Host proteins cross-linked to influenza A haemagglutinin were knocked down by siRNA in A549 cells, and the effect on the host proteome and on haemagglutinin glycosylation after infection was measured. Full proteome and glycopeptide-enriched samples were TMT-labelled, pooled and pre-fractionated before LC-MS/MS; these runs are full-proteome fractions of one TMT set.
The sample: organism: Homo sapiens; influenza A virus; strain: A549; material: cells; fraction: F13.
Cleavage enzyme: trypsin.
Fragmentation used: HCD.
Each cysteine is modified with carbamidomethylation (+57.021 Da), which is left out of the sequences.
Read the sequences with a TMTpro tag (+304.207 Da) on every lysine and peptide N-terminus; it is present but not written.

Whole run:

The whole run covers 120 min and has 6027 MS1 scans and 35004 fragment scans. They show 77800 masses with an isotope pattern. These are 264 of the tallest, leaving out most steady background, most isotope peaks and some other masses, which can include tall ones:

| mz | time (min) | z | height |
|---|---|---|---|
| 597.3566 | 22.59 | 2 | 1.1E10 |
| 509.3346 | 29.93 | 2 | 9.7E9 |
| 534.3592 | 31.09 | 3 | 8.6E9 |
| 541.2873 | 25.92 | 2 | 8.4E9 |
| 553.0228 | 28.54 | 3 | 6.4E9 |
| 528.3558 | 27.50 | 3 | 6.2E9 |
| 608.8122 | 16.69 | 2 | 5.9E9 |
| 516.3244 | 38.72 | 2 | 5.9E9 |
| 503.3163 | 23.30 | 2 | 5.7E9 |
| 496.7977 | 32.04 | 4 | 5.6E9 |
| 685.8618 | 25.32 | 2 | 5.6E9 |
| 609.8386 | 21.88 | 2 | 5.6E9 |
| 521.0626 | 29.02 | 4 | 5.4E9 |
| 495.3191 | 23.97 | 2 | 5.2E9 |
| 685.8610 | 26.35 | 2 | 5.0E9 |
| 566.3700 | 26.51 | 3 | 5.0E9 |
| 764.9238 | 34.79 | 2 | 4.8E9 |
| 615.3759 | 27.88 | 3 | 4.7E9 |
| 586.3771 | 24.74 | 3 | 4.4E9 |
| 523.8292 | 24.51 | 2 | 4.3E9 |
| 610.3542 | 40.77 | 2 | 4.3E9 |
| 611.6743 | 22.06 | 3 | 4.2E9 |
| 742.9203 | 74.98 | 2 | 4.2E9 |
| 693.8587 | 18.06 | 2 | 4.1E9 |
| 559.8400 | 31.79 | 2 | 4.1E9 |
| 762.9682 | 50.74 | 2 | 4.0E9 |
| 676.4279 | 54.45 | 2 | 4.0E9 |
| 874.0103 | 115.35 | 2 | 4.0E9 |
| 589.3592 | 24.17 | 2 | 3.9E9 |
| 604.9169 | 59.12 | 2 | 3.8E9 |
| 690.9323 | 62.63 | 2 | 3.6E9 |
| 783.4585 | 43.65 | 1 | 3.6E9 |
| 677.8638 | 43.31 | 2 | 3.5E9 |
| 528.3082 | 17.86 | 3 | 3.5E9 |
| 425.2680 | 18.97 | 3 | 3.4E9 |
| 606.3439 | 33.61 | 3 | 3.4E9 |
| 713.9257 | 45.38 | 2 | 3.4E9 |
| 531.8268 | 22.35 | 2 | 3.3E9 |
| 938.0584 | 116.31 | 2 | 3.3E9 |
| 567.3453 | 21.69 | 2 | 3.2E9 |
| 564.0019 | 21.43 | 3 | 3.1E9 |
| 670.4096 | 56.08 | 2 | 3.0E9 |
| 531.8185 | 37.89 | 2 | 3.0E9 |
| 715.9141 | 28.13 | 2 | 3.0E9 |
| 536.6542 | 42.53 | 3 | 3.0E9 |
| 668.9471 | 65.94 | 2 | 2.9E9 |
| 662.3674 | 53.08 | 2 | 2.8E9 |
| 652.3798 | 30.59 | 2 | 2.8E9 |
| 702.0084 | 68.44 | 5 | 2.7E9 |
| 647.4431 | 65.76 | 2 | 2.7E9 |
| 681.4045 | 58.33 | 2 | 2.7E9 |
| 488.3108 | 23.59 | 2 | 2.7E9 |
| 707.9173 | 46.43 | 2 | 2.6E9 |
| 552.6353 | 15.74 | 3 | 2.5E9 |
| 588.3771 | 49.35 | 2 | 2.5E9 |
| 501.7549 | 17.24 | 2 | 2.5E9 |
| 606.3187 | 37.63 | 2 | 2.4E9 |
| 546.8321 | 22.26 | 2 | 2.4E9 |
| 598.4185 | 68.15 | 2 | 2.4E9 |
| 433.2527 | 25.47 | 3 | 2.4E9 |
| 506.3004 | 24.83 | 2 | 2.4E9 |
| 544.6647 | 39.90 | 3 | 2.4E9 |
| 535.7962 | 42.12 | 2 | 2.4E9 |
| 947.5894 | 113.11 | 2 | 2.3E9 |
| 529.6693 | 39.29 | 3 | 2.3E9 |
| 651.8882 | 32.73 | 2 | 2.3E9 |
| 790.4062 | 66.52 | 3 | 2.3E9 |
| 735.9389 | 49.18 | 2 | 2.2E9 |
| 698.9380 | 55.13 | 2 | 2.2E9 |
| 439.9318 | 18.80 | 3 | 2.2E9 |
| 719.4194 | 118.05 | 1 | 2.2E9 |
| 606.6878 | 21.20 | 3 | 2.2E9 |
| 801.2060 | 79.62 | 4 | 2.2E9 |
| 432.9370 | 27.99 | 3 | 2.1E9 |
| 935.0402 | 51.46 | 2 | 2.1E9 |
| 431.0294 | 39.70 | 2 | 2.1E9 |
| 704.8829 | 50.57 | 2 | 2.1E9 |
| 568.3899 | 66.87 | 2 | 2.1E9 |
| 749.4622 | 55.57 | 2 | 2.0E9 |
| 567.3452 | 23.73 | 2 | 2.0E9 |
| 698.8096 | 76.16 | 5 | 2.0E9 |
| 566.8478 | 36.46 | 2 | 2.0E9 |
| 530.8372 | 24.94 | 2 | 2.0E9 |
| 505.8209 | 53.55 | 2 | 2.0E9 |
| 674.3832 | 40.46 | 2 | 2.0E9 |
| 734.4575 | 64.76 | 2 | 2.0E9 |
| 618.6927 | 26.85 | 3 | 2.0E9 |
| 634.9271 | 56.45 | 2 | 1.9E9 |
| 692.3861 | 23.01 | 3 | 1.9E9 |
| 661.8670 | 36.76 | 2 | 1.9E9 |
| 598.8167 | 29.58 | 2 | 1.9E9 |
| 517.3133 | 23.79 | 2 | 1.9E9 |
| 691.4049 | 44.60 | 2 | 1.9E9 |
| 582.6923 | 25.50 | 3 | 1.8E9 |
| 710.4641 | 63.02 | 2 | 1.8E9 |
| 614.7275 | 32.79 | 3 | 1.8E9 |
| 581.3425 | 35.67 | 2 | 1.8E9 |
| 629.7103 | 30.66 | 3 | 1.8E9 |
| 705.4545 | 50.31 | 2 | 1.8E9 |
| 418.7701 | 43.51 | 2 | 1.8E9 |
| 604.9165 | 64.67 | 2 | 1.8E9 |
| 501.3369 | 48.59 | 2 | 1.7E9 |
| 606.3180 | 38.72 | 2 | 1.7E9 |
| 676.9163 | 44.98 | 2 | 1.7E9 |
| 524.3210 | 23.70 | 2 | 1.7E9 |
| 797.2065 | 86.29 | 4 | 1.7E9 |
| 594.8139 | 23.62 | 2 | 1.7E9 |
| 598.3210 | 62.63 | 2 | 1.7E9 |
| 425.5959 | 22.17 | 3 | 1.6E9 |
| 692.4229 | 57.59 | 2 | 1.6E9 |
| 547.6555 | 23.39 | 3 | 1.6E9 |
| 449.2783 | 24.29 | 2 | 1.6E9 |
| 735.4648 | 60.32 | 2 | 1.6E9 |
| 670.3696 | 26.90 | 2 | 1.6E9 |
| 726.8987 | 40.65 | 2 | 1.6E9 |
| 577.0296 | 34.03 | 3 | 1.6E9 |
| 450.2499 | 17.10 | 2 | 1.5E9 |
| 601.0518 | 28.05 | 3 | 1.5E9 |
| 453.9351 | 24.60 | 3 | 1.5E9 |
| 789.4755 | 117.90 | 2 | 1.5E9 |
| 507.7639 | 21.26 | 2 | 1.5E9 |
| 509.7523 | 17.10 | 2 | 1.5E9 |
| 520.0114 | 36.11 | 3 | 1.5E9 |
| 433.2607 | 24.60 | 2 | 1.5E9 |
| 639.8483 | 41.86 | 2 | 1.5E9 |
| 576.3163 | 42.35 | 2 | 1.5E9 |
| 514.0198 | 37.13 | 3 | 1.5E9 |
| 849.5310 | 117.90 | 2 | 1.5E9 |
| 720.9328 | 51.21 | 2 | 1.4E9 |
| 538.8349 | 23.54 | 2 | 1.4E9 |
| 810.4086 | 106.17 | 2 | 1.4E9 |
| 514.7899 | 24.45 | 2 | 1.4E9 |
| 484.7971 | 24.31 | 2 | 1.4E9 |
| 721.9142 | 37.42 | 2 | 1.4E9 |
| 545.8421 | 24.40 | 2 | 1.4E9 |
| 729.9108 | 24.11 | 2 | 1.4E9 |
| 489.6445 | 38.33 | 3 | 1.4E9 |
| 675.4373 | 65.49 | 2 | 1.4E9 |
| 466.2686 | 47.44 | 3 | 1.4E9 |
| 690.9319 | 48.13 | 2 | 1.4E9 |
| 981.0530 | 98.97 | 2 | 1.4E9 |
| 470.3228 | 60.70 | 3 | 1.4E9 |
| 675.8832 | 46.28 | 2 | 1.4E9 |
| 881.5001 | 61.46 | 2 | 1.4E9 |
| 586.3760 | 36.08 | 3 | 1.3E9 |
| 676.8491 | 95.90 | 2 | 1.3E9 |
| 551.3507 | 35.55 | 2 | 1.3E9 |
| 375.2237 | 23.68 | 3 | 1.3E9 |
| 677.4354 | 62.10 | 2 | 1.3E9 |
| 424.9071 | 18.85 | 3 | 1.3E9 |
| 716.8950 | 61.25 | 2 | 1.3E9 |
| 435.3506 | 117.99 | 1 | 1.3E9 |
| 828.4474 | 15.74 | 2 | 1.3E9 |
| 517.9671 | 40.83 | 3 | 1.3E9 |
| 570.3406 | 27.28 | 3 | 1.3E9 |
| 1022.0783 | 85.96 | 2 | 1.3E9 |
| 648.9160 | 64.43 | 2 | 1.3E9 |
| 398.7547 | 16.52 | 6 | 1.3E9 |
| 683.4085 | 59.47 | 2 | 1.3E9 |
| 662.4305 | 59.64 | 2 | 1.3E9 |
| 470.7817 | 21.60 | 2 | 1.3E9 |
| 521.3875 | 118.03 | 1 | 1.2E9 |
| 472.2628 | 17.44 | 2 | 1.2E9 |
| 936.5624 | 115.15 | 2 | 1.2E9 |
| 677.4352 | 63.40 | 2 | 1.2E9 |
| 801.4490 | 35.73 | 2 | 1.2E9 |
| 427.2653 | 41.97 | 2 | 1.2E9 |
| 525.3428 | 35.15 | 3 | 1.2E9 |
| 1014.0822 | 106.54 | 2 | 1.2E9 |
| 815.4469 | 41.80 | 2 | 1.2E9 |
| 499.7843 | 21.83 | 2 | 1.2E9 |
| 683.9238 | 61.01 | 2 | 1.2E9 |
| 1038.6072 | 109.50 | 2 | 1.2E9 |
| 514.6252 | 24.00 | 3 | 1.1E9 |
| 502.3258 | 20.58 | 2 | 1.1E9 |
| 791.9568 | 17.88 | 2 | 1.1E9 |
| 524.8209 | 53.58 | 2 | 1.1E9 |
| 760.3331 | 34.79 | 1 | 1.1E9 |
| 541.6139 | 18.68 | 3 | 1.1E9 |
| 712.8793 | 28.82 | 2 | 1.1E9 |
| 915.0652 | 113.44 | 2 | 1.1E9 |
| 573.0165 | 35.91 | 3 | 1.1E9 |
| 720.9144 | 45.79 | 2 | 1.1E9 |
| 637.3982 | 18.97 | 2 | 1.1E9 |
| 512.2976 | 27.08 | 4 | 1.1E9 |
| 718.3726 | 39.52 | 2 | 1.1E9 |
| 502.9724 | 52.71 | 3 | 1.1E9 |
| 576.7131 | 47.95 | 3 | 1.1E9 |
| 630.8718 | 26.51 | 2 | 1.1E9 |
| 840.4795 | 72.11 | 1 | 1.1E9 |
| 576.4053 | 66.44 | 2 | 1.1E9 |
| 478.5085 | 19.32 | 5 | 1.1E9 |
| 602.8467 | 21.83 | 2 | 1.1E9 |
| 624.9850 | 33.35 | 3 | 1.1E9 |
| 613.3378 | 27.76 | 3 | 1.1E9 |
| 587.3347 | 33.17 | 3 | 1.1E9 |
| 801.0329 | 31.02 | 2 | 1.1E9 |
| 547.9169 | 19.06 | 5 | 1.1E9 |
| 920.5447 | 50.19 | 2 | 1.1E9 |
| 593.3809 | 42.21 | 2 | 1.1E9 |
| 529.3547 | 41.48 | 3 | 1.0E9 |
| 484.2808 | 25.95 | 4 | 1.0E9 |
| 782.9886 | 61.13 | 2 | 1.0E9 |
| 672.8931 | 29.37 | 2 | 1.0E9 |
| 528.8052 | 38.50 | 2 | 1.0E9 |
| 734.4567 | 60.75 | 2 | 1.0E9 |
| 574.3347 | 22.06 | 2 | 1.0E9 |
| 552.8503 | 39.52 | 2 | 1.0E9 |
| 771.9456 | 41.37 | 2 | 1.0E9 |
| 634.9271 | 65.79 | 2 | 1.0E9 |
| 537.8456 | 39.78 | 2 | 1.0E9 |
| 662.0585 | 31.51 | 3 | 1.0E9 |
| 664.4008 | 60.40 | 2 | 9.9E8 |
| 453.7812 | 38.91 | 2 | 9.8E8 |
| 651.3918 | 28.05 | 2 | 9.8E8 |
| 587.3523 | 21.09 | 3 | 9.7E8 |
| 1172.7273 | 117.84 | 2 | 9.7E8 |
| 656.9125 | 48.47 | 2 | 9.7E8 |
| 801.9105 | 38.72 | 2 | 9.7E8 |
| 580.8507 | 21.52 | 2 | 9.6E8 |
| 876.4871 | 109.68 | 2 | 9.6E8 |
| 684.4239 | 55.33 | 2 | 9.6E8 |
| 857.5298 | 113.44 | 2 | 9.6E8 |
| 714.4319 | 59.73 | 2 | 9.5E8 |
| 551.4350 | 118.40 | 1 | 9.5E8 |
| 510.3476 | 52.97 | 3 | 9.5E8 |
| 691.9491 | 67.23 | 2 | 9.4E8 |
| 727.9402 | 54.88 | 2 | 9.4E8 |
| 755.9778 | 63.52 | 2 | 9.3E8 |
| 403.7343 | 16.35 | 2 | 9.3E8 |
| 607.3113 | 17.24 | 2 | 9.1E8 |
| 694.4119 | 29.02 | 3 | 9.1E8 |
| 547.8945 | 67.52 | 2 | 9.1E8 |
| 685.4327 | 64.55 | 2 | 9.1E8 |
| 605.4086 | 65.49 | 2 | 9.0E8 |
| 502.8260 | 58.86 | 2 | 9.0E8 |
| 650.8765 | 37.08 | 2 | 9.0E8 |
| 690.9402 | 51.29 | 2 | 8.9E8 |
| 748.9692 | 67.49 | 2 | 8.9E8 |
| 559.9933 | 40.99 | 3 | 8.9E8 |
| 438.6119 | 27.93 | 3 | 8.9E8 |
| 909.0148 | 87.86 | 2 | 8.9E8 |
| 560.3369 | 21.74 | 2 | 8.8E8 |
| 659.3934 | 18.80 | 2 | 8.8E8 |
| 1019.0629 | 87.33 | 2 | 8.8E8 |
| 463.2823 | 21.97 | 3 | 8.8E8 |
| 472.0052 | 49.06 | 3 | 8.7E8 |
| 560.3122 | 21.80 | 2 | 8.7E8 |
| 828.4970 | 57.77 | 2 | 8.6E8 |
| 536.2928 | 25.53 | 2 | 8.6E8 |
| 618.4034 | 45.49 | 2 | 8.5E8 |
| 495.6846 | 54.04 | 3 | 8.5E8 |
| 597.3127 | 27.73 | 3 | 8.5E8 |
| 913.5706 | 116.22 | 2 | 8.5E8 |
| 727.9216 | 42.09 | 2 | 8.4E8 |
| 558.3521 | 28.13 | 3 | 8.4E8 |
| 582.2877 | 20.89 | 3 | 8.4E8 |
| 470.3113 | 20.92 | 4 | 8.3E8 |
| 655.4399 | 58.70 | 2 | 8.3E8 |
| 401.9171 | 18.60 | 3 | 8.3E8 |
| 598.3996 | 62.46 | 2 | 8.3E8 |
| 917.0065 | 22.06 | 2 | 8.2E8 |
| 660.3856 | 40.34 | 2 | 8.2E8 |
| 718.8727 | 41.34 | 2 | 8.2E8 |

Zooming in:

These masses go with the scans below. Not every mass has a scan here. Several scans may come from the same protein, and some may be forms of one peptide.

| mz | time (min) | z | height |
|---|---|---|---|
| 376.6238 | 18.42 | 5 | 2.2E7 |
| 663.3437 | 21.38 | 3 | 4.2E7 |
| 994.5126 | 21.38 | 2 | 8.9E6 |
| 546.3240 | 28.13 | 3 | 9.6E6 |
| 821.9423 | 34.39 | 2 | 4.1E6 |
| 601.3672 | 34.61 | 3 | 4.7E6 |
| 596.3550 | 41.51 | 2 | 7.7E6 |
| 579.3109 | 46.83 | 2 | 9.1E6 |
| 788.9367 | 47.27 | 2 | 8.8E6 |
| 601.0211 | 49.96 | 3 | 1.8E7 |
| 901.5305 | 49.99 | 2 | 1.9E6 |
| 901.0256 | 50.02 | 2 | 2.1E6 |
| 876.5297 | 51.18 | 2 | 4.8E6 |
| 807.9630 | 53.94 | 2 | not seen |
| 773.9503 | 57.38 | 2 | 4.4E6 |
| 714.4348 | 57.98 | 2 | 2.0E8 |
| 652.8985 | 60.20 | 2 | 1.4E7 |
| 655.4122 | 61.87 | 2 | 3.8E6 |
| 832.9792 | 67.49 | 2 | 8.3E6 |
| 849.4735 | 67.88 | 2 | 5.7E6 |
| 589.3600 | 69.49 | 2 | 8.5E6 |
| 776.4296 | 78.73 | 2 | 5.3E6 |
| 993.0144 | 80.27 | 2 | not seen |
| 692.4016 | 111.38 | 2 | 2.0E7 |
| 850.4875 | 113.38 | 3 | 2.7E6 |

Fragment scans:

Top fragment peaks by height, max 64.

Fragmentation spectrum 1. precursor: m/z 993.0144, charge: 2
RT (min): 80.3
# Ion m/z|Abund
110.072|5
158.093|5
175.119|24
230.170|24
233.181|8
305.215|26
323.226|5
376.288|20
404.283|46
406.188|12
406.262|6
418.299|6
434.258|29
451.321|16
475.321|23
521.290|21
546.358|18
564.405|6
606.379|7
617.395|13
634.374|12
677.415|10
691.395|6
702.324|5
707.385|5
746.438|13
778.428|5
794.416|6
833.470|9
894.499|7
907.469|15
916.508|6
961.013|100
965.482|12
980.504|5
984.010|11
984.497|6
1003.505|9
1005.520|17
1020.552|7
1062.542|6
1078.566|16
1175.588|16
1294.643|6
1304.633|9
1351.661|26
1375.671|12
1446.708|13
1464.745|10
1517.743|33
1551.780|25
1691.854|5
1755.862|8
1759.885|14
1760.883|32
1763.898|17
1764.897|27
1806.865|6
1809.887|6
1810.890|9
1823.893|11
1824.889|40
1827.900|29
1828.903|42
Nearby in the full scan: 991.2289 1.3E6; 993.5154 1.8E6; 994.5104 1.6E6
ID: ESIGSELGNSFASNIR (confidence 99%)
Protein: Zinc finger MYM-type protein 4 (ZMYM4, Q5VZL5)
Fragment annotation: y1-NH3 at 158.093; y1 at 175.119; tag ion at 305.215; a1 at 406.262; b1 at 434.258; b2 at 521.290; a3 at 606.379; b3 at 634.374; b4 at 691.395; y6 at 707.385; b5 at 778.428; y7 at 794.416; b6 at 907.469; y9 at 965.482; precursor-H2O^2 at 984.010; precursor-NH3^2 at 984.497; b7 at 1020.552; y10 at 1078.566; y12 at 1294.643; y13 at 1351.661; y14 at 1464.745; y15 at 1551.780

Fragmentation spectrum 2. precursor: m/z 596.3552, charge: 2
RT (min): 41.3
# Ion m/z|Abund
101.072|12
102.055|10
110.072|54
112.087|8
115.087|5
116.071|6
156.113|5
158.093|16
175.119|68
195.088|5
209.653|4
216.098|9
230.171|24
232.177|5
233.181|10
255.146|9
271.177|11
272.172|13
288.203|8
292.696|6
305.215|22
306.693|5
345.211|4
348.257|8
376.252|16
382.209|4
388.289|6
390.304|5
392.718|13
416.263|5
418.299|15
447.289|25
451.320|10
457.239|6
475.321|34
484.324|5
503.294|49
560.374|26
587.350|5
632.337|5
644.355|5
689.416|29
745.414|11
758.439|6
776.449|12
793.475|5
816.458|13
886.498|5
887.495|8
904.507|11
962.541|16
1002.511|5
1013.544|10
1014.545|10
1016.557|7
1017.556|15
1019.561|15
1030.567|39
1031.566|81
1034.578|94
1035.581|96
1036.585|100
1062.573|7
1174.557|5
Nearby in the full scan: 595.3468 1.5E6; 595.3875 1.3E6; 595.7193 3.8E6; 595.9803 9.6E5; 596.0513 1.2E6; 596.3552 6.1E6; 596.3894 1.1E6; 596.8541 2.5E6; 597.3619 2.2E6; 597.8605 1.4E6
ID: AALESQLR (confidence 99%)
Protein: Citron Rho-interacting kinase (CIT, O14578)
Fragment annotation: immonium Q at 101.072; immonium E at 102.055; immonium R-NH3 at 112.087; y1-NH3 at 158.093; y1 at 175.119; y2-NH3 at 271.177; y2 at 288.203; tag ion at 305.215; a1 at 348.257; b1 at 376.252; y3 at 416.263; b2 at 447.289; y4 at 503.294; b3 at 560.374; precursor-H2O^2 at 587.350; y5 at 632.337; b4 at 689.416; y6 at 745.414; b5-H2O at 758.439; b5 at 776.449; y7 at 816.458; b6-H2O at 886.498; b6 at 904.507

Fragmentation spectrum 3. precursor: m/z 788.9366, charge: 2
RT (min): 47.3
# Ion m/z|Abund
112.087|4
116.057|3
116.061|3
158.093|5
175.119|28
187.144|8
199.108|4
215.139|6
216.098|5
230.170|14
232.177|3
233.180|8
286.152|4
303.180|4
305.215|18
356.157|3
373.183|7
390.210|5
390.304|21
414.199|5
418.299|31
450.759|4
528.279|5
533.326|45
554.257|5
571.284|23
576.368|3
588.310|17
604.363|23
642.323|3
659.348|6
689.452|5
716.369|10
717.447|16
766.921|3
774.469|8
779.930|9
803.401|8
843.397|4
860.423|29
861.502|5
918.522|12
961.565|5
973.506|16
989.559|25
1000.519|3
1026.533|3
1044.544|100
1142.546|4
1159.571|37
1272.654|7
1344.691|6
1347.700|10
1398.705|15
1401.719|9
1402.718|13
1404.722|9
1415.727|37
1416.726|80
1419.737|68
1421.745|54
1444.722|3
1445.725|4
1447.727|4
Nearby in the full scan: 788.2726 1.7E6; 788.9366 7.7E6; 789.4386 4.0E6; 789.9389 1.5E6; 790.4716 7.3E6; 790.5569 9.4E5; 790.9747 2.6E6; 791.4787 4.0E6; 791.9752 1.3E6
ID: IDALGSGAPTSQR (confidence 99%)
Protein: CUE domain-containing protein 1 (CUEDC1, Q9NWM3)
Fragment annotation: immonium R-NH3 at 112.087; y1-NH3 at 158.093; y1 at 175.119; internal PT at 199.108; internal SQ at 216.098; y2-NH3 at 286.152; y2 at 303.180; tag ion at 305.215; y3-NH3 at 373.183; y3 at 390.210; a1 at 390.304; internal PTSQ at 414.199; b1 at 418.299; b2 at 533.326; y5-NH3 at 571.284; a3 at 576.368; y5 at 588.310; b3 at 604.363; y6-NH3 at 642.323; y6 at 659.348; a4 at 689.452; y7 at 716.369; b4 at 717.447; b5 at 774.469; precursor-H2O^2 at 779.930; y8 at 803.401; y9-NH3 at 843.397; y9 at 860.423; b6 at 861.502; b7 at 918.522; a8 at 961.565; y10 at 973.506; b8 at 989.559; y11-H2O at 1026.533; y11 at 1044.544; y12-NH3 at 1142.546; y12 at 1159.571

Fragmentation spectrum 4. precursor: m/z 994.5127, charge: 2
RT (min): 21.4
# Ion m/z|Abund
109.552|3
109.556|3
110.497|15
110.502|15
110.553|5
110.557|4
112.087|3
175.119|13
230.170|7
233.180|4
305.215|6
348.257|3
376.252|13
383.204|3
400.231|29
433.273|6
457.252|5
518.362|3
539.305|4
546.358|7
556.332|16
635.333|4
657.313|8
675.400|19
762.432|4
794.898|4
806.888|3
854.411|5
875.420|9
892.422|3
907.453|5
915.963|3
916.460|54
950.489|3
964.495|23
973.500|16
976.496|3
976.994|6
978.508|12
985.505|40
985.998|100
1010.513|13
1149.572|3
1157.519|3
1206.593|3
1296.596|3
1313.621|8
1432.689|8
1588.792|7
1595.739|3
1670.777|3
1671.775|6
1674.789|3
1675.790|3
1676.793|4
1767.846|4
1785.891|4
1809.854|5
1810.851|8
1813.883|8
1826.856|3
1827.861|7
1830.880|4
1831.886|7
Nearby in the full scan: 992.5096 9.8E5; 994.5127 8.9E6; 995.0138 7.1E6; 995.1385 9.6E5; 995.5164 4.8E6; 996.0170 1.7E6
ID: AGLESSEGGGGPERPGAR (confidence 99%)
Protein: Stearoyl-CoA desaturase 5 (SCD5, Q86SK9)
Fragment annotation: immonium R-NH3 at 112.087; y1 at 175.119; tag ion at 305.215; a1 at 348.257; b1 at 376.252; y4-NH3 at 383.204; y4 at 400.231; b2 at 433.273; a3 at 518.362; y5-NH3 at 539.305; b3 at 546.358; y5 at 556.332; y14^2 at 657.313; b4 at 675.400; b5 at 762.432; b14^2 at 794.898; y17^2 at 806.888; b17^2 at 907.453; b7 at 978.508; precursor-H2O^2 at 985.505; precursor-NH3^2 at 985.998; y11 at 1010.513; b10 at 1149.572; b11 at 1206.593; y14-NH3 at 1296.596; y14 at 1313.621; b13 at 1432.689; b14 at 1588.792; y17-NH3 at 1595.739

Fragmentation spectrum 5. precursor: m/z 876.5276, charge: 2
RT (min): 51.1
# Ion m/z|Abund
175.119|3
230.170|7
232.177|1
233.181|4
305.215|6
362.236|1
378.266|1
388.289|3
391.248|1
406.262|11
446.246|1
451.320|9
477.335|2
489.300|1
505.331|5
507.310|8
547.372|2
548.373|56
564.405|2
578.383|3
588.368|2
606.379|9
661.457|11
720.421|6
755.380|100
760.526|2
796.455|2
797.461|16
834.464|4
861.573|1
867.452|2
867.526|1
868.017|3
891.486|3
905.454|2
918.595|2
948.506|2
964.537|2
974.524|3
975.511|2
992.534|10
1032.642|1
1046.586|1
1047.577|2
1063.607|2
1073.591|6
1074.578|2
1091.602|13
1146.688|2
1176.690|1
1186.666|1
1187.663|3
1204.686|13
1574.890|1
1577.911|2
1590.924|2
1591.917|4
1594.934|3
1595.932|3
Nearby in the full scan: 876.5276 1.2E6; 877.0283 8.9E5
ID: TTVNNGTVLPK (confidence 99%)
Protein: Echinoderm microtubule-associated protein-like 1 (EML1, O00423)
Fragment annotation: tag ion at 305.215; a1 at 378.266; b1 at 406.262; y1 at 451.320; b2-H2O at 489.300; b2 at 507.310; y2 at 548.373; a3 at 578.383; b3-H2O at 588.368; b3 at 606.379; y3 at 661.457; b4 at 720.421; y4 at 760.526; b5 at 834.464; y5 at 861.573; precursor-H2O^2 at 867.526; precursor-NH3^2 at 868.017; b6 at 891.486; y6 at 918.595; a7 at 964.537; b7-H2O at 974.524; b7-NH3 at 975.511; b7 at 992.534; y7 at 1032.642; a8 at 1063.607; b8-H2O at 1073.591; b8-NH3 at 1074.578; b8 at 1091.602; y8 at 1146.688; a9 at 1176.690; b9-H2O at 1186.666; b9-NH3 at 1187.663; b9 at 1204.686

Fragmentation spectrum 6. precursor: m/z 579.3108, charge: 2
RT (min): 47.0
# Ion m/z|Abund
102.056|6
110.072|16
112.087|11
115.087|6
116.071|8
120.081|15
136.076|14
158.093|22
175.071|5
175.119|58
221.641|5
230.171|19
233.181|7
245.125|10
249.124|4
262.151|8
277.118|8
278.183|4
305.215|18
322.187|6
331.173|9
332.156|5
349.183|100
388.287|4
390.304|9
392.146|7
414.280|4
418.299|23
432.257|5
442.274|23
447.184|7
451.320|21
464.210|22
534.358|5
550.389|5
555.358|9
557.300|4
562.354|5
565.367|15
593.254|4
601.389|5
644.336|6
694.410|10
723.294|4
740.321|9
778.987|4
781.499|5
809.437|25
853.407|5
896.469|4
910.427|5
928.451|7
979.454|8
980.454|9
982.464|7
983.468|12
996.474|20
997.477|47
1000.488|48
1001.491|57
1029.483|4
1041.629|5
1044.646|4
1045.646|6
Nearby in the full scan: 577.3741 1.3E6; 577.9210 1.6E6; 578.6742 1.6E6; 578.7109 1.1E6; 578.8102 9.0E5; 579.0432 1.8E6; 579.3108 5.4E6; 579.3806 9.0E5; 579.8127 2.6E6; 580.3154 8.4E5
ID: LFEDSSR (confidence 99%)
Protein: Citron Rho-interacting kinase (CIT, O14578)
Fragment annotation: immonium E at 102.056; immonium R-NH3 at 112.087; immonium F at 120.081; y1-NH3 at 158.093; internal SS at 175.071; y1 at 175.119; y2-NH3 at 245.125; internal FE-CO at 249.124; y2 at 262.151; internal FE at 277.118; tag ion at 305.215; y3-H2O at 331.173; y3-NH3 at 332.156; y3 at 349.183; a1 at 390.304; internal FED at 392.146; b1 at 418.299; y4-NH3 at 447.184; y4 at 464.210; b2 at 565.367; y5 at 593.254; b3 at 694.410; y6-NH3 at 723.294; y6 at 740.321; b4 at 809.437; b5 at 896.469

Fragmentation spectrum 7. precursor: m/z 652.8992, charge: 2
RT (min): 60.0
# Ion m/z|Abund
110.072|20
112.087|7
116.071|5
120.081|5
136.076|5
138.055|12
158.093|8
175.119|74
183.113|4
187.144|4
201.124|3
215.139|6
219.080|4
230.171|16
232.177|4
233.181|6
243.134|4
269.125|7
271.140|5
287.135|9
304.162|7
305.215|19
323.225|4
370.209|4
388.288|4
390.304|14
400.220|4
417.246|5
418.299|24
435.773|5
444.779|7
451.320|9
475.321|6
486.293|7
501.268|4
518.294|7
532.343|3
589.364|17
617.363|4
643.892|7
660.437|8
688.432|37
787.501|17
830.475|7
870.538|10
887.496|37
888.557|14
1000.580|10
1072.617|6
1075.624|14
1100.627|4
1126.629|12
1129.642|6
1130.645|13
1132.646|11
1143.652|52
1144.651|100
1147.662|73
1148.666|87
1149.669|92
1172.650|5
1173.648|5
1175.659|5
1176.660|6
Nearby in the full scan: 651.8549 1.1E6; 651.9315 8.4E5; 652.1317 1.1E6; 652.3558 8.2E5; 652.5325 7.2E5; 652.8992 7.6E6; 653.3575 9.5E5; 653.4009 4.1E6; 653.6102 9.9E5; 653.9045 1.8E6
ID: LGGGVVTIER (confidence 99%)
Protein: Large ribosomal subunit protein eL22 (RPL22, P35268)
Fragment annotation: immonium R-NH3 at 112.087; y1-NH3 at 158.093; y1 at 175.119; internal GGGV at 271.140; y2-NH3 at 287.135; y2 at 304.162; tag ion at 305.215; a1 at 390.304; y3-NH3 at 400.220; y3 at 417.246; b1 at 418.299; b2 at 475.321; y4-NH3 at 501.268; y4 at 518.294; b3 at 532.343; b4 at 589.364; y5 at 617.363; precursor-H2O^2 at 643.892; a5 at 660.437; b5 at 688.432; b6 at 787.501; y8 at 830.475; b7-H2O at 870.538; y9 at 887.496; b7 at 888.557

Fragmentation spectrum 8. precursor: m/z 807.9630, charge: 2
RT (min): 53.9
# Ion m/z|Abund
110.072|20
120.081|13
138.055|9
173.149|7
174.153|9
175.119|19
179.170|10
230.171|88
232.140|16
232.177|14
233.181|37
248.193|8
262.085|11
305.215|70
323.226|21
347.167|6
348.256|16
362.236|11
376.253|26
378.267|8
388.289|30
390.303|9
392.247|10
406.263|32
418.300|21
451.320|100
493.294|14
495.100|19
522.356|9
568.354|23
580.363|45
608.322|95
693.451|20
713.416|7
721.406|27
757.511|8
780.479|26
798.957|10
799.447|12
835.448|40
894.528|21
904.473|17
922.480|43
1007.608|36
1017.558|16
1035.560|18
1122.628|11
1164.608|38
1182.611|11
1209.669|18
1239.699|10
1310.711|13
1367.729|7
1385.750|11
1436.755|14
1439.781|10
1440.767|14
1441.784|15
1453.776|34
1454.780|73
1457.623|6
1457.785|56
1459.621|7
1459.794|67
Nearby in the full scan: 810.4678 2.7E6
ID: TSDLNSLEK (confidence 99%)
Protein: KICSTOR subunit 2 (KICS2, Q96MD2)
Fragment annotation: tag ion at 305.215; a1 at 378.267; b1 at 406.263; y1 at 451.320; b2 at 493.294; y2 at 580.363; b3 at 608.322; y3 at 693.451; b4 at 721.406; y4 at 780.479; precursor-H2O^2 at 798.957; precursor-NH3^2 at 799.447; b5 at 835.448; y5 at 894.528; b6-H2O at 904.473; b6 at 922.480; y6 at 1007.608; b7-H2O at 1017.558; b7 at 1035.560; y7 at 1122.628; b8 at 1164.608; y8 at 1209.669

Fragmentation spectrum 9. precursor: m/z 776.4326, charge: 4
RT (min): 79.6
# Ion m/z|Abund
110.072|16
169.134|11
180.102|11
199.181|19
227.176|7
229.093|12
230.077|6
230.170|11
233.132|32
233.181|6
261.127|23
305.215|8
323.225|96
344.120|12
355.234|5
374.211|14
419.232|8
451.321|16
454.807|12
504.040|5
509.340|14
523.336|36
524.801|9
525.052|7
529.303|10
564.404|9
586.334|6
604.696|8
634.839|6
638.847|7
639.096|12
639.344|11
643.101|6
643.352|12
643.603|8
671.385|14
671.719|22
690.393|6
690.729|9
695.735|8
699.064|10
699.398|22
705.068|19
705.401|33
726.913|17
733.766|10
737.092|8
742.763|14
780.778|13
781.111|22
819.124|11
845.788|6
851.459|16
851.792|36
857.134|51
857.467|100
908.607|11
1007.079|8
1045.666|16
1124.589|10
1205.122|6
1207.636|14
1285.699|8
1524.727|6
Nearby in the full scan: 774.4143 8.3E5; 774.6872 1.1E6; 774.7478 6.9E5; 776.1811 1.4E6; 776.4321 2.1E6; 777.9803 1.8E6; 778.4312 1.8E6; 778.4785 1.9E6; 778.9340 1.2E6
ID: no peptide assigned

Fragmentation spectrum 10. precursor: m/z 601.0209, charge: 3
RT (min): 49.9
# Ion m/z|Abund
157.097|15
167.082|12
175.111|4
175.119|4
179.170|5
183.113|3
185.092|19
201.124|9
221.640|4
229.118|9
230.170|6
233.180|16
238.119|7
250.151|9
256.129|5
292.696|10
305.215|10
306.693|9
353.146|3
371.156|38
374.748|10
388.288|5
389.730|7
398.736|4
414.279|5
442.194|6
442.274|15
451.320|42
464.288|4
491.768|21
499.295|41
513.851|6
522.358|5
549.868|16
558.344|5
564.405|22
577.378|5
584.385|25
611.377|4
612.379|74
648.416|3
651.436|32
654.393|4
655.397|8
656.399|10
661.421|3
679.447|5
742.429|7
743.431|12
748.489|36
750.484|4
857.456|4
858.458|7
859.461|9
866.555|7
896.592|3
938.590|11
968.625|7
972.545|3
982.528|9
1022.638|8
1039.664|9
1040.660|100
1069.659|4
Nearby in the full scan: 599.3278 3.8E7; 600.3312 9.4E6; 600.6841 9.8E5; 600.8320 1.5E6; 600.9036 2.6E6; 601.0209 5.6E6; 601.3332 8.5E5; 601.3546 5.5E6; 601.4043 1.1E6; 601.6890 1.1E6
ID: HGLPSADAPSLK (confidence 99%)
Protein: Solute carrier family 12 member 4 (SLC12A4, Q9UP95)
Fragment annotation: internal PS-CO at 157.097; internal PS-H2O at 167.082; internal SL-H2O at 183.113; internal PS at 185.092; internal SL at 201.124; b1^2 at 221.640; internal PSA-H2O at 238.119; b2^2 at 250.151; internal PSA at 256.129; tag ion at 305.215; b3^2 at 306.693; internal PSAD at 371.156; y4^2 at 374.748; b5-H2O^2 at 389.730; b5^2 at 398.736; a1 at 414.279; internal PSADA at 442.194; b1 at 442.274; y1 at 451.320; b7^2 at 491.768; b2 at 499.295; y2 at 564.405; a3 at 584.385; b3 at 612.379; y3 at 651.436; y4 at 748.489; b7 at 982.528

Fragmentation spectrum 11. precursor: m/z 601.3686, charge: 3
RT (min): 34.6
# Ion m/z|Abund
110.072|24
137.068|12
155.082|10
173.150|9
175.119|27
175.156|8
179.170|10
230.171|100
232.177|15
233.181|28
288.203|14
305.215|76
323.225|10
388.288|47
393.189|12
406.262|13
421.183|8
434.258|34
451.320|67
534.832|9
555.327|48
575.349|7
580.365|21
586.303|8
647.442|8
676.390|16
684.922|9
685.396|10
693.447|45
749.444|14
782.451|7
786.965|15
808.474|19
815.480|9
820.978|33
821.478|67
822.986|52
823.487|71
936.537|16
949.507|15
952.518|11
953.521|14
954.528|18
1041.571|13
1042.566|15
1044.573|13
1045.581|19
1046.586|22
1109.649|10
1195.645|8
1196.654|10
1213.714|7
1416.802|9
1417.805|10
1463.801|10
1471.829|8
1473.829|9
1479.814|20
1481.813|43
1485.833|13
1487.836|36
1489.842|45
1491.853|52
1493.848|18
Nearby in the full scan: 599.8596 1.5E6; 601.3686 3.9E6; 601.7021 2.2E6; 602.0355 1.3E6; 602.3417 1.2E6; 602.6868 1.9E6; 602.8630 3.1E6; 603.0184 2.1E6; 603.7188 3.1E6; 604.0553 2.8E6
ID: EKQDLEK (confidence 99%)
Protein: Centrosomal protein of 128 kDa (CEP128, Q6ZU80)
Fragment annotation: tag ion at 305.215; a1 at 406.262; b1 at 434.258; y1 at 451.320; b4^2 at 555.327; y2 at 580.365; b6^2 at 676.390; y6^2 at 684.922; y3 at 693.447; y4 at 808.474; y5 at 936.537; b4 at 1109.649

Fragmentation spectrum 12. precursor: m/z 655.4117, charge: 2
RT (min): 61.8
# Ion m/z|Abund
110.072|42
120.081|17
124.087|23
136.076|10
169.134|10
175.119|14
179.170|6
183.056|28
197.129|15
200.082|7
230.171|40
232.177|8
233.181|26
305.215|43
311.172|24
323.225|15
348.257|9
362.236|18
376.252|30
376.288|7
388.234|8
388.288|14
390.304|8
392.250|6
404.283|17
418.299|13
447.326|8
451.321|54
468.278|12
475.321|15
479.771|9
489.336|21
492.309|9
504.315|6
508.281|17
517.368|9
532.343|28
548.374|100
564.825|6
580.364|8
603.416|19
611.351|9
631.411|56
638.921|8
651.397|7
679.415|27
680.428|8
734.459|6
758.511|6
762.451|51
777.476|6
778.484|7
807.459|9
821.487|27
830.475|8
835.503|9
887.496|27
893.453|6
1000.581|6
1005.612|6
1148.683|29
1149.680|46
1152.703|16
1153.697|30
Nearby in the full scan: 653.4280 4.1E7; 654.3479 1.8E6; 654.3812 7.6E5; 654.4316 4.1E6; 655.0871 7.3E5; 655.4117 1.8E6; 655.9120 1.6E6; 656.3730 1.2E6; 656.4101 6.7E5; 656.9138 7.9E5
ID: GIGVMPK (confidence 50%); else GLGVMPK (confidence 50%)
The sequence fits with Ile and with Leu.
Protein: Coronin-2A (CORO2A, Q92828) (or a close relative)
Fragment annotation (first sequence): tag ion at 305.215; b1 at 362.236; a2 at 447.326; y1 at 451.321; b2 at 475.321; b3 at 532.343; y2 at 548.374; a4 at 603.416; b4 at 631.411; y3 at 679.415; a5 at 734.459; b5 at 762.451; y4 at 778.484; y5 at 835.503

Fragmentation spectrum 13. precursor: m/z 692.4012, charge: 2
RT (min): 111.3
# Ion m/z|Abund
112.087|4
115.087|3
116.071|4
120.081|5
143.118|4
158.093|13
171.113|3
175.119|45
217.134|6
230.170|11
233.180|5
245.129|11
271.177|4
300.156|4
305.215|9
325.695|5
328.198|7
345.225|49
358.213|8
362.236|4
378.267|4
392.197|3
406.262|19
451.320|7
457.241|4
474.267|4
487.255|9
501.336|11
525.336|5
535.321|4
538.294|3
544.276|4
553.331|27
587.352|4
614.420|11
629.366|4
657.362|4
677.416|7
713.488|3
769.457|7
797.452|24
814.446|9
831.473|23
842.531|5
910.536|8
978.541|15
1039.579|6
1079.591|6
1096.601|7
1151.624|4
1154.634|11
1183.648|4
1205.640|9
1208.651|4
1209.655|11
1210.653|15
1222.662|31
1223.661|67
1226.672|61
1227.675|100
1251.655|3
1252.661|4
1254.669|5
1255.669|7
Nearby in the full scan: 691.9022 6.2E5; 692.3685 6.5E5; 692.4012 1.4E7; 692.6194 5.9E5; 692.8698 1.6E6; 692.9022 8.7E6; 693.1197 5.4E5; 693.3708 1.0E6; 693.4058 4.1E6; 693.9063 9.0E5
ID: TFPFLEGLR (confidence 99%)
Protein: Nuclear body protein SP140-like protein (SP140L, Q9H930) (or a close relative)
Fragment annotation: immonium R-NH3 at 112.087; immonium F at 120.081; y1-NH3 at 158.093; y1 at 175.119; y2-NH3 at 271.177; internal LEG at 300.156; tag ion at 305.215; y3-NH3 at 328.198; y3 at 345.225; internal PFL at 358.213; a1 at 378.267; internal FPF at 392.197; b1 at 406.262; y4-NH3 at 457.241; y4 at 474.267; internal PFLE at 487.255; a2 at 525.336; b2-H2O at 535.321; internal PFLEG at 544.276; b2 at 553.331; y5 at 587.352; internal PFLEGL at 657.362; a4 at 769.457; b4 at 797.452; y7-NH3 at 814.446; y7 at 831.473; b5 at 910.536; y8 at 978.541; b6 at 1039.579; b7 at 1096.601

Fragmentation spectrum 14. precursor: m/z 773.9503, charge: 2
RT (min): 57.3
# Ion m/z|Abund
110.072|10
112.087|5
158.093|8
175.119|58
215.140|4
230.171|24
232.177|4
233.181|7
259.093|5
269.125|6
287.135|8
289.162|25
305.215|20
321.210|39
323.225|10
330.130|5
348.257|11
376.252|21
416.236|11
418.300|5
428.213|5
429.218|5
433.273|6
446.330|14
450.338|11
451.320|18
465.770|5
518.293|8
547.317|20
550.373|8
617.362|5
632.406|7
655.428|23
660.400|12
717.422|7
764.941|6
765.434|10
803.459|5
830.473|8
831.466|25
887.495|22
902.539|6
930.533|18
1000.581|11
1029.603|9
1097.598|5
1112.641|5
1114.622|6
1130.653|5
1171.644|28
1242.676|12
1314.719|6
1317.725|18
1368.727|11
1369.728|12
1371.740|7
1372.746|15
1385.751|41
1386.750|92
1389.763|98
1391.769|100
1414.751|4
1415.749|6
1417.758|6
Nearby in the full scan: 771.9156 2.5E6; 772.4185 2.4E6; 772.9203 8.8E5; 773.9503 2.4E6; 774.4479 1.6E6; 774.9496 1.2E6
Compared with scan 7, this peptide measures about 242.10 Da heavier. Recurring here: scan 7's y1, y4, y5, y8 and y9. Shifted by that mass: scan 7's b1 to 660.400 (b4 here), b2 to 717.422 (b5 here), b4 to 831.466 (b7 here), b5 to 930.533 (b8 here), b6 to 1029.603 (b9 here).
ID: AGNLGGGVVTIER (confidence 99%)
Protein: Large ribosomal subunit protein eL22 (RPL22, P35268)
Fragment annotation: immonium R-NH3 at 112.087; y1-NH3 at 158.093; y1 at 175.119; y2-NH3 at 287.135; tag ion at 305.215; a1 at 348.257; b1 at 376.252; b2 at 433.273; y4 at 518.293; b3 at 547.317; y5 at 617.362; a4 at 632.406; b4 at 660.400; b5 at 717.422; precursor-H2O^2 at 764.941; precursor-NH3^2 at 765.434; y8 at 830.473; b7 at 831.466; y9 at 887.495; a8 at 902.539; b8 at 930.533; y10 at 1000.581; b9 at 1029.603; y11-NH3 at 1097.598; b10-H2O at 1112.641; y11 at 1114.622; b10 at 1130.653; y12 at 1171.644

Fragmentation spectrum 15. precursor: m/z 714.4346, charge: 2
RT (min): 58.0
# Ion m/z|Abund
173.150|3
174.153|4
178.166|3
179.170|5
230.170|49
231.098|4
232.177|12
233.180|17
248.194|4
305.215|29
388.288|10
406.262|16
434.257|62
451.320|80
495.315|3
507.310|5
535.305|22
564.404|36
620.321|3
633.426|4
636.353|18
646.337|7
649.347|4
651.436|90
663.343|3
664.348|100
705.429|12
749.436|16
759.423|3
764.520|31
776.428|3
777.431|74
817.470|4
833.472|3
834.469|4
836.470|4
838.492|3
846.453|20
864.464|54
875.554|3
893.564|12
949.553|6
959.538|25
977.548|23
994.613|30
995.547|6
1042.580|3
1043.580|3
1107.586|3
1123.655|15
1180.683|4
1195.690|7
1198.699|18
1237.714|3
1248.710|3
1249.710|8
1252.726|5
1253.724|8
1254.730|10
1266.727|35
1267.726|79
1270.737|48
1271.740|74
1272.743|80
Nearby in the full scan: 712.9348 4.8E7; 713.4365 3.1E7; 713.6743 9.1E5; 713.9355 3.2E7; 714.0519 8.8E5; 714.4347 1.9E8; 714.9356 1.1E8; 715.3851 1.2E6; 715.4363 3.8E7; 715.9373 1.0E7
ID: ETEISLK (confidence 85%); else ETELSLK (confidence 15%)
The sequence fits with Ile and with Leu.
Protein: PC4 and SFRS1-interacting protein (PSIP1, O75475) (or a close relative)
Fragment annotation (first sequence): internal TE at 231.098; tag ion at 305.215; a1 at 406.262; b1 at 434.257; y1 at 451.320; a2 at 507.310; b2 at 535.305; y2 at 564.404; y3-H2O at 633.426; a3 at 636.353; b3-H2O at 646.337; y3 at 651.436; b3 at 664.348; precursor-H2O^2 at 705.429; a4 at 749.436; b4-H2O at 759.423; y4 at 764.520; b4 at 777.431; a5 at 836.470; b5-H2O at 846.453; b5 at 864.464; y5-H2O at 875.554; y5 at 893.564; a6 at 949.553; b6-H2O at 959.538; b6 at 977.548; y6 at 994.613

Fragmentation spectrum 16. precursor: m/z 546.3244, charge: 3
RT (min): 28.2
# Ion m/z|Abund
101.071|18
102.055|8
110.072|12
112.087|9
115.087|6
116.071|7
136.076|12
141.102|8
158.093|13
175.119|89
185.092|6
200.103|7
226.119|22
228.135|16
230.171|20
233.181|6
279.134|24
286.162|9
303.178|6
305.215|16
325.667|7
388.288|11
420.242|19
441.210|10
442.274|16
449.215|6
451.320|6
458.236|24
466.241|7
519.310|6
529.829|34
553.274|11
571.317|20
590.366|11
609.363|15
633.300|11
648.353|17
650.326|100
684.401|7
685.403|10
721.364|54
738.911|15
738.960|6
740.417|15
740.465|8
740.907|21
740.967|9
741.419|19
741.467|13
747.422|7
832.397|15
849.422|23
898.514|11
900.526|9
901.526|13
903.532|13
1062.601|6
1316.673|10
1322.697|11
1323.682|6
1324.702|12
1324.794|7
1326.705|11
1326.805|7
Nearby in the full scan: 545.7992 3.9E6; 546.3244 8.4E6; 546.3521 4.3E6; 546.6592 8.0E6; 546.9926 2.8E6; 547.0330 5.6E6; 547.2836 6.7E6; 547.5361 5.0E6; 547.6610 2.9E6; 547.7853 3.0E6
ID: DVEVKPADR (confidence 99%)
Protein: Endoplasmic reticulum mannosyl-oligosaccharide 1,2-alpha-mannosidase (MAN1B1, Q9UKM7)
Fragment annotation: immonium E at 102.055; immonium R-NH3 at 112.087; y1-NH3 at 158.093; y1 at 175.119; tag ion at 305.215; b1 at 420.242; y4-NH3 at 441.210; y4 at 458.236; b2 at 519.310; b5^2 at 590.366; y8^2 at 609.363; b3 at 648.353; b4 at 747.422

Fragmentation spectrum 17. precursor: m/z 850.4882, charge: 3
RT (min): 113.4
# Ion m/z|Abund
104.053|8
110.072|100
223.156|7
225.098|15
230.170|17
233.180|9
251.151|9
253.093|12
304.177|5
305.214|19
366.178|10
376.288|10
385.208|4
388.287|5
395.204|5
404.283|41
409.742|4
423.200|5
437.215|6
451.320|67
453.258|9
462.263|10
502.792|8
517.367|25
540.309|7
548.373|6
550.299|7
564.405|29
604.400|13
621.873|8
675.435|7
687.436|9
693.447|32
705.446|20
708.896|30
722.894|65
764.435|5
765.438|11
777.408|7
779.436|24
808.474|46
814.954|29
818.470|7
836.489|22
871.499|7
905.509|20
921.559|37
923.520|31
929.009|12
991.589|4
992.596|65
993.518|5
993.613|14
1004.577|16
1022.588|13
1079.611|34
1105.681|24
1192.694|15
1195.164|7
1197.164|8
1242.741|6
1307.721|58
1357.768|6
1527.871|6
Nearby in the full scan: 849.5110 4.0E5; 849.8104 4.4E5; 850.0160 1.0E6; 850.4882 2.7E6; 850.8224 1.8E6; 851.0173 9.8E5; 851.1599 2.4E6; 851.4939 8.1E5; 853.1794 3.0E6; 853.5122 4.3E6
ID: VISTMSVGIDHLALDEIK (confidence 99%)
Protein: Glyoxylate reductase/hydroxypyruvate reductase (GRHPR, Q9UBQ7)
Fragment annotation: immonium M at 104.053; immonium H at 110.072; internal HL-CO at 223.156; internal DH-CO at 225.098; internal HL at 251.151; internal DH at 253.093; tag ion at 305.214; internal IDH at 366.178; a1 at 376.288; internal VGID at 385.208; b1 at 404.283; internal GIDH at 423.200; internal DHLA at 437.215; y1 at 451.320; b2 at 517.367; y2 at 564.405; b3 at 604.400; y8^2 at 621.873; y3-H2O at 675.435; b4-H2O at 687.436; y3 at 693.447; b4 at 705.446; b11^2 at 722.894; y11^2 at 764.435; b12^2 at 779.436; y4 at 808.474; b13^2 at 814.954; b5-H2O at 818.470; b5 at 836.489; b14^2 at 871.499; b6-H2O at 905.509; y5 at 921.559; b6 at 923.520; b15^2 at 929.009; y6 at 992.596; b7-H2O at 1004.577; b7 at 1022.588; b8 at 1079.611; y7 at 1105.681; b9 at 1192.694; y8 at 1242.741; b10 at 1307.721; y9 at 1357.768; y11 at 1527.871

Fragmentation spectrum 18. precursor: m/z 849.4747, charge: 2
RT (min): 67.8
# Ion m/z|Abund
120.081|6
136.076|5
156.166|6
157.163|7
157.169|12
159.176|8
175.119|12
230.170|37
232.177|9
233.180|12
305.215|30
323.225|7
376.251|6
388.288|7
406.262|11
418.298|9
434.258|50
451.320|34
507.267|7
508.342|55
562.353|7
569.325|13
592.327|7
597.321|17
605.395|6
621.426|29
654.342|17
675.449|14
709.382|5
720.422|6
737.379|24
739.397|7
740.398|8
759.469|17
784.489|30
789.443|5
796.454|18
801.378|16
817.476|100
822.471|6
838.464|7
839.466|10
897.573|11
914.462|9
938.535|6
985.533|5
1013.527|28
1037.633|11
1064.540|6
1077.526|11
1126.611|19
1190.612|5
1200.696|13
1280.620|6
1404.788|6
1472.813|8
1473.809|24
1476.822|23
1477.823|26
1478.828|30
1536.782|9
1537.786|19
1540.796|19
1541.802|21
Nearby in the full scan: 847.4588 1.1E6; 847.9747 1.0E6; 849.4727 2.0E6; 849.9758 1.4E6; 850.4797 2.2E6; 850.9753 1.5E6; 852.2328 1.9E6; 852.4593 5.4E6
ID: EYGM(+15.99)IYLGK (confidence 99%)
Protein: Staphylococcal nuclease domain-containing protein 1 (SND1, Q7KZF4)
Fragment annotation: immonium Y at 136.076; tag ion at 305.215; a1 at 406.262; b1 at 434.258; y1 at 451.320; y2 at 508.342; a2 at 569.325; b2 at 597.321; y3 at 621.426; b3 at 654.342; b4-CH4SO at 737.379; y4 at 784.489; b4 at 801.378; precursor-CH4SO^2 at 817.476; y5 at 897.573; b5 at 914.462; b6-CH4SO at 1013.527; y7-CH4SO at 1037.633; b6 at 1077.526; b7-CH4SO at 1126.611; b7 at 1190.612; y8-CH4SO at 1200.696

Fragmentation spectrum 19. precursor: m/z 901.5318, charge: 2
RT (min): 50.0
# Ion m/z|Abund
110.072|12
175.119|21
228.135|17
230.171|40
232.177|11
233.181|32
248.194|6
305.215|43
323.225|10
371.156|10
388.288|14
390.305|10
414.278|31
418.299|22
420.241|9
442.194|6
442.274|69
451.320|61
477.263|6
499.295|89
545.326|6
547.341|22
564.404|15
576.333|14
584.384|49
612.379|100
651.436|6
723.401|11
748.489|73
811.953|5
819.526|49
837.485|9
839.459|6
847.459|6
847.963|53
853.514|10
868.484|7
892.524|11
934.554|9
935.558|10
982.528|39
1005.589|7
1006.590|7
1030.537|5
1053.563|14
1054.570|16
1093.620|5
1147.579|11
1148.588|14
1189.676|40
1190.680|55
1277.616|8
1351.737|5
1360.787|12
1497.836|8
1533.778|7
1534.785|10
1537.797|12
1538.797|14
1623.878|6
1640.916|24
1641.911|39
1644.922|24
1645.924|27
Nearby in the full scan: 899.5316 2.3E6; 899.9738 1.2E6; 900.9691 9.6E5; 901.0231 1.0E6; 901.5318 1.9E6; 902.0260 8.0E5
ID: HGLPSADAPSLK via the M+1 peak (confidence 99%)
Protein: Solute carrier family 12 member 4 (SLC12A4, Q9UP95)
Fragment annotation: immonium H at 110.072; tag ion at 305.215; internal PSAD at 371.156; a1 at 414.278; internal PSADA at 442.194; b1 at 442.274; y1 at 451.320; b2 at 499.295; y2 at 564.404; a3 at 584.384; b3 at 612.379; y3 at 651.436; y4 at 748.489; y5 at 819.526; y6 at 934.554; y6 isotope at 935.558; b7 at 982.528; y7 at 1005.589; y7 isotope at 1006.590; b8 at 1053.563; b8 isotope at 1054.570; y9 at 1189.676; y9 isotope at 1190.680

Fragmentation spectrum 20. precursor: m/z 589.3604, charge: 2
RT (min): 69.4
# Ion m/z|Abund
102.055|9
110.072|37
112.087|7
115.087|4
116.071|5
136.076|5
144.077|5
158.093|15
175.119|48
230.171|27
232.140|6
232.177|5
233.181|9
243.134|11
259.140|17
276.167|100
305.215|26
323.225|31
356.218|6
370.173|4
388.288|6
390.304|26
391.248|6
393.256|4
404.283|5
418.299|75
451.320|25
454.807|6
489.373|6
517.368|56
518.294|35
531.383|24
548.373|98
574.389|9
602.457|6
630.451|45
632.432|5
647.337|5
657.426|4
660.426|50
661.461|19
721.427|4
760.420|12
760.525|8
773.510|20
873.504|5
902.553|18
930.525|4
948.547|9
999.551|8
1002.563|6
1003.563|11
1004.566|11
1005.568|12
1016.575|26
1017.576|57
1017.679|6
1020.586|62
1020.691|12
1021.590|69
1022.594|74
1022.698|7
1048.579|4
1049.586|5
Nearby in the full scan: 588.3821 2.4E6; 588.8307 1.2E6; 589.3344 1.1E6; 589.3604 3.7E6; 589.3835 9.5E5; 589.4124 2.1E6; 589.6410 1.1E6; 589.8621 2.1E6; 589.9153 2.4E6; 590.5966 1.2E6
ID: LLELETR (confidence 99%)
Protein: Citron Rho-interacting kinase (CIT, O14578)
Fragment annotation: immonium E at 102.055; immonium R-NH3 at 112.087; y1-NH3 at 158.093; y1 at 175.119; y2-NH3 at 259.140; y2 at 276.167; tag ion at 305.215; internal LEL at 356.218; a1 at 390.304; b1 at 418.299; y4 at 518.294; b2 at 531.383; a3 at 632.432; y5 at 647.337; b3 at 660.426; y6 at 760.420; b4 at 773.510; b5 at 902.553

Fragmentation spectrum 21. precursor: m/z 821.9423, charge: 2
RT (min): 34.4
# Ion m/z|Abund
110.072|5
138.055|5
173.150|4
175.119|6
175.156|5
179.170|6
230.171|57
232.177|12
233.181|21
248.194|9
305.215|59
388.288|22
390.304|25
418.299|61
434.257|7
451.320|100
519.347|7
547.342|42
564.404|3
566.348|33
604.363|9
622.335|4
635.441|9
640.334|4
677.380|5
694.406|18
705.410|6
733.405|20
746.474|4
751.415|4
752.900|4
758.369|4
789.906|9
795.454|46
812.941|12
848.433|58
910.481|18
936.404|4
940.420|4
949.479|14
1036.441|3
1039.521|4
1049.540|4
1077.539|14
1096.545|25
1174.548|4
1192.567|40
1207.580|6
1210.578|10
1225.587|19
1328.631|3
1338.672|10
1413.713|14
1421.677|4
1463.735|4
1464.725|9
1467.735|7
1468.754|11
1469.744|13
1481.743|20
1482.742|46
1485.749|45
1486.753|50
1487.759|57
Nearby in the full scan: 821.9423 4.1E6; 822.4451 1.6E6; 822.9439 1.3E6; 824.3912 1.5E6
ID: LEGEN(+0.98)TQDK (confidence 99%)
Protein: Staphylococcal nuclease domain-containing protein 1 (SND1, Q7KZF4)
Fragment annotation: tag ion at 305.215; a1 at 390.304; b1 at 418.299; y1 at 451.320; a2 at 519.347; b2 at 547.342; y2 at 566.348; b3 at 604.363; y3-NH3 at 677.380; y3 at 694.406; a4 at 705.410; b4 at 733.405; y4 at 795.454; precursor-H2O^2 at 812.941; b5 at 848.433; y5 at 910.481; b6 at 949.479; y6 at 1039.521; a7 at 1049.540; b7 at 1077.539; y7 at 1096.545; b8-H2O at 1174.548; b8 at 1192.567; y8-H2O at 1207.580; y8 at 1225.587

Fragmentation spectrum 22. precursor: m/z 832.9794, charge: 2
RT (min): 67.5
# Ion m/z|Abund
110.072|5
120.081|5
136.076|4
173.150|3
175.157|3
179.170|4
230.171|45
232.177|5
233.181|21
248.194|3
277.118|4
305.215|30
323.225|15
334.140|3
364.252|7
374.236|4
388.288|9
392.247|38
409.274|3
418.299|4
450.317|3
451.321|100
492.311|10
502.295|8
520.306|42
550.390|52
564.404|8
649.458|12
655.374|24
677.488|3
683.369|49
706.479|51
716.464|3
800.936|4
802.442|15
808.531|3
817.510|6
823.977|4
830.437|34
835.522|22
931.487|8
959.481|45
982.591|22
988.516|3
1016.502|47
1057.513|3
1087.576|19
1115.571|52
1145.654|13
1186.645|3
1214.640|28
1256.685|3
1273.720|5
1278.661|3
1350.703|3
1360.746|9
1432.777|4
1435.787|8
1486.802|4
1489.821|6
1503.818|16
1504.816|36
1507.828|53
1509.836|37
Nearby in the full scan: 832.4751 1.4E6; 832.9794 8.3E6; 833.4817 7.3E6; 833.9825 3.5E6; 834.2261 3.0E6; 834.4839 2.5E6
ID: SQYFEGVVK (confidence 99%)
Protein: 5'-AMP-activated protein kinase subunit gamma-2 (PRKAG2, Q9UGJ0)
Fragment annotation: immonium F at 120.081; immonium Y at 136.076; internal FE at 277.118; tag ion at 305.215; internal FEG at 334.140; a1 at 364.252; b1 at 392.247; y1 at 451.321; a2 at 492.311; b2-H2O at 502.295; b2 at 520.306; y2 at 550.390; y3 at 649.458; a3 at 655.374; b3 at 683.369; y4 at 706.479; a4 at 802.442; y5-H2O at 817.510; precursor-H2O^2 at 823.977; b4 at 830.437; y5 at 835.522; a5 at 931.487; b5 at 959.481; y6 at 982.591; b6 at 1016.502; a7 at 1087.576; b7 at 1115.571; y7 at 1145.654; a8 at 1186.645; b8 at 1214.640; y8-NH3 at 1256.685; y8 at 1273.720

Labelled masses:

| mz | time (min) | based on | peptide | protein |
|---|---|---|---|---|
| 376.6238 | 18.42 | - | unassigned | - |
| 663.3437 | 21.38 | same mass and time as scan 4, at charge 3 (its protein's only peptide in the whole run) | AGLESSEGGGGPERPGAR | SCD5 (rests on one peptide) |
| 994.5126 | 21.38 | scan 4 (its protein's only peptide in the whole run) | AGLESSEGGGGPERPGAR | SCD5 (rests on one peptide) |
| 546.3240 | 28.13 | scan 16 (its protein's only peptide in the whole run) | DVEVKPADR | MAN1B1 (rests on one peptide) |
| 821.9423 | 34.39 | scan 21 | LEGEN(+0.98)TQDK | SND1 |
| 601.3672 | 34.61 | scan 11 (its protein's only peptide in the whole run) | EKQDLEK | CEP128 (rests on one peptide) |
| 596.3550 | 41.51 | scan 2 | AALESQLR | CIT |
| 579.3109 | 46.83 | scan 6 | LFEDSSR | CIT |
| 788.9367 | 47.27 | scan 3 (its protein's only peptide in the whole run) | IDALGSGAPTSQR | CUEDC1 (rests on one peptide) |
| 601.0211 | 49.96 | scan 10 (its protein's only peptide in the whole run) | HGLPSADAPSLK | SLC12A4 (rests on one peptide) |
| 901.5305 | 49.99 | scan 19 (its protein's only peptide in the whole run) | HGLPSADAPSLK via the M+1 peak | SLC12A4 (rests on one peptide) |
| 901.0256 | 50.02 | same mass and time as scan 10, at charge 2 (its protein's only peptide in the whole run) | HGLPSADAPSLK | SLC12A4 (rests on one peptide) |
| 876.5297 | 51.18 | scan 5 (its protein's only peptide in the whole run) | TTVNNGTVLPK | EML1 (rests on one peptide) |
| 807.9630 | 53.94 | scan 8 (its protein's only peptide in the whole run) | TSDLNSLEK | KICS2 (rests on one peptide) |
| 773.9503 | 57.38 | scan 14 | AGNLGGGVVTIER | RPL22 |
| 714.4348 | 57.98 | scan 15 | ETEISLK | PSIP1 (or a close relative) |
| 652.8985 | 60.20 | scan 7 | LGGGVVTIER | RPL22 |
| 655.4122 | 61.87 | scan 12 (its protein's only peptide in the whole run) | GIGVMPK (I or L uncertain) | CORO2A (or a close relative) (rests on one peptide) |
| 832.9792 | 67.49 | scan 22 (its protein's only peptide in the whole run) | SQYFEGVVK | PRKAG2 (rests on one peptide) |
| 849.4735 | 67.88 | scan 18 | EYGM(+15.99)IYLGK | SND1 |
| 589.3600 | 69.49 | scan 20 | LLELETR | CIT |
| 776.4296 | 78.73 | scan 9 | unassigned | - |
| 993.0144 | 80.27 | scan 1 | ESIGSELGNSFASNIR | ZMYM4 |
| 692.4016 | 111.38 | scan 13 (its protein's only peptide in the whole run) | TFPFLEGLR | SP140L (or a close relative) (rests on one peptide) |
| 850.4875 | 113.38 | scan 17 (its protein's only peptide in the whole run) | VISTMSVGIDHLALDEIK | GRHPR (rests on one peptide) |

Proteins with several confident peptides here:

- Scans 2, 6 and 20: 3 peptides of Citron Rho-interacting kinase (CIT, O14578). These scans cover residues 851-857, 898-905 and 1997-2003 of its 2027 residues.
- Scans 7 and 14: 2 peptides of Large ribosomal subunit protein eL22 (RPL22, P35268). These scans cover residues 53-65 of its 128 residues.
- Scans 18 and 21: 2 peptides of Staphylococcal nuclease domain-containing protein 1 (SND1, Q7KZF4). These scans cover residues 108-116 and 378-386 of its 910 residues.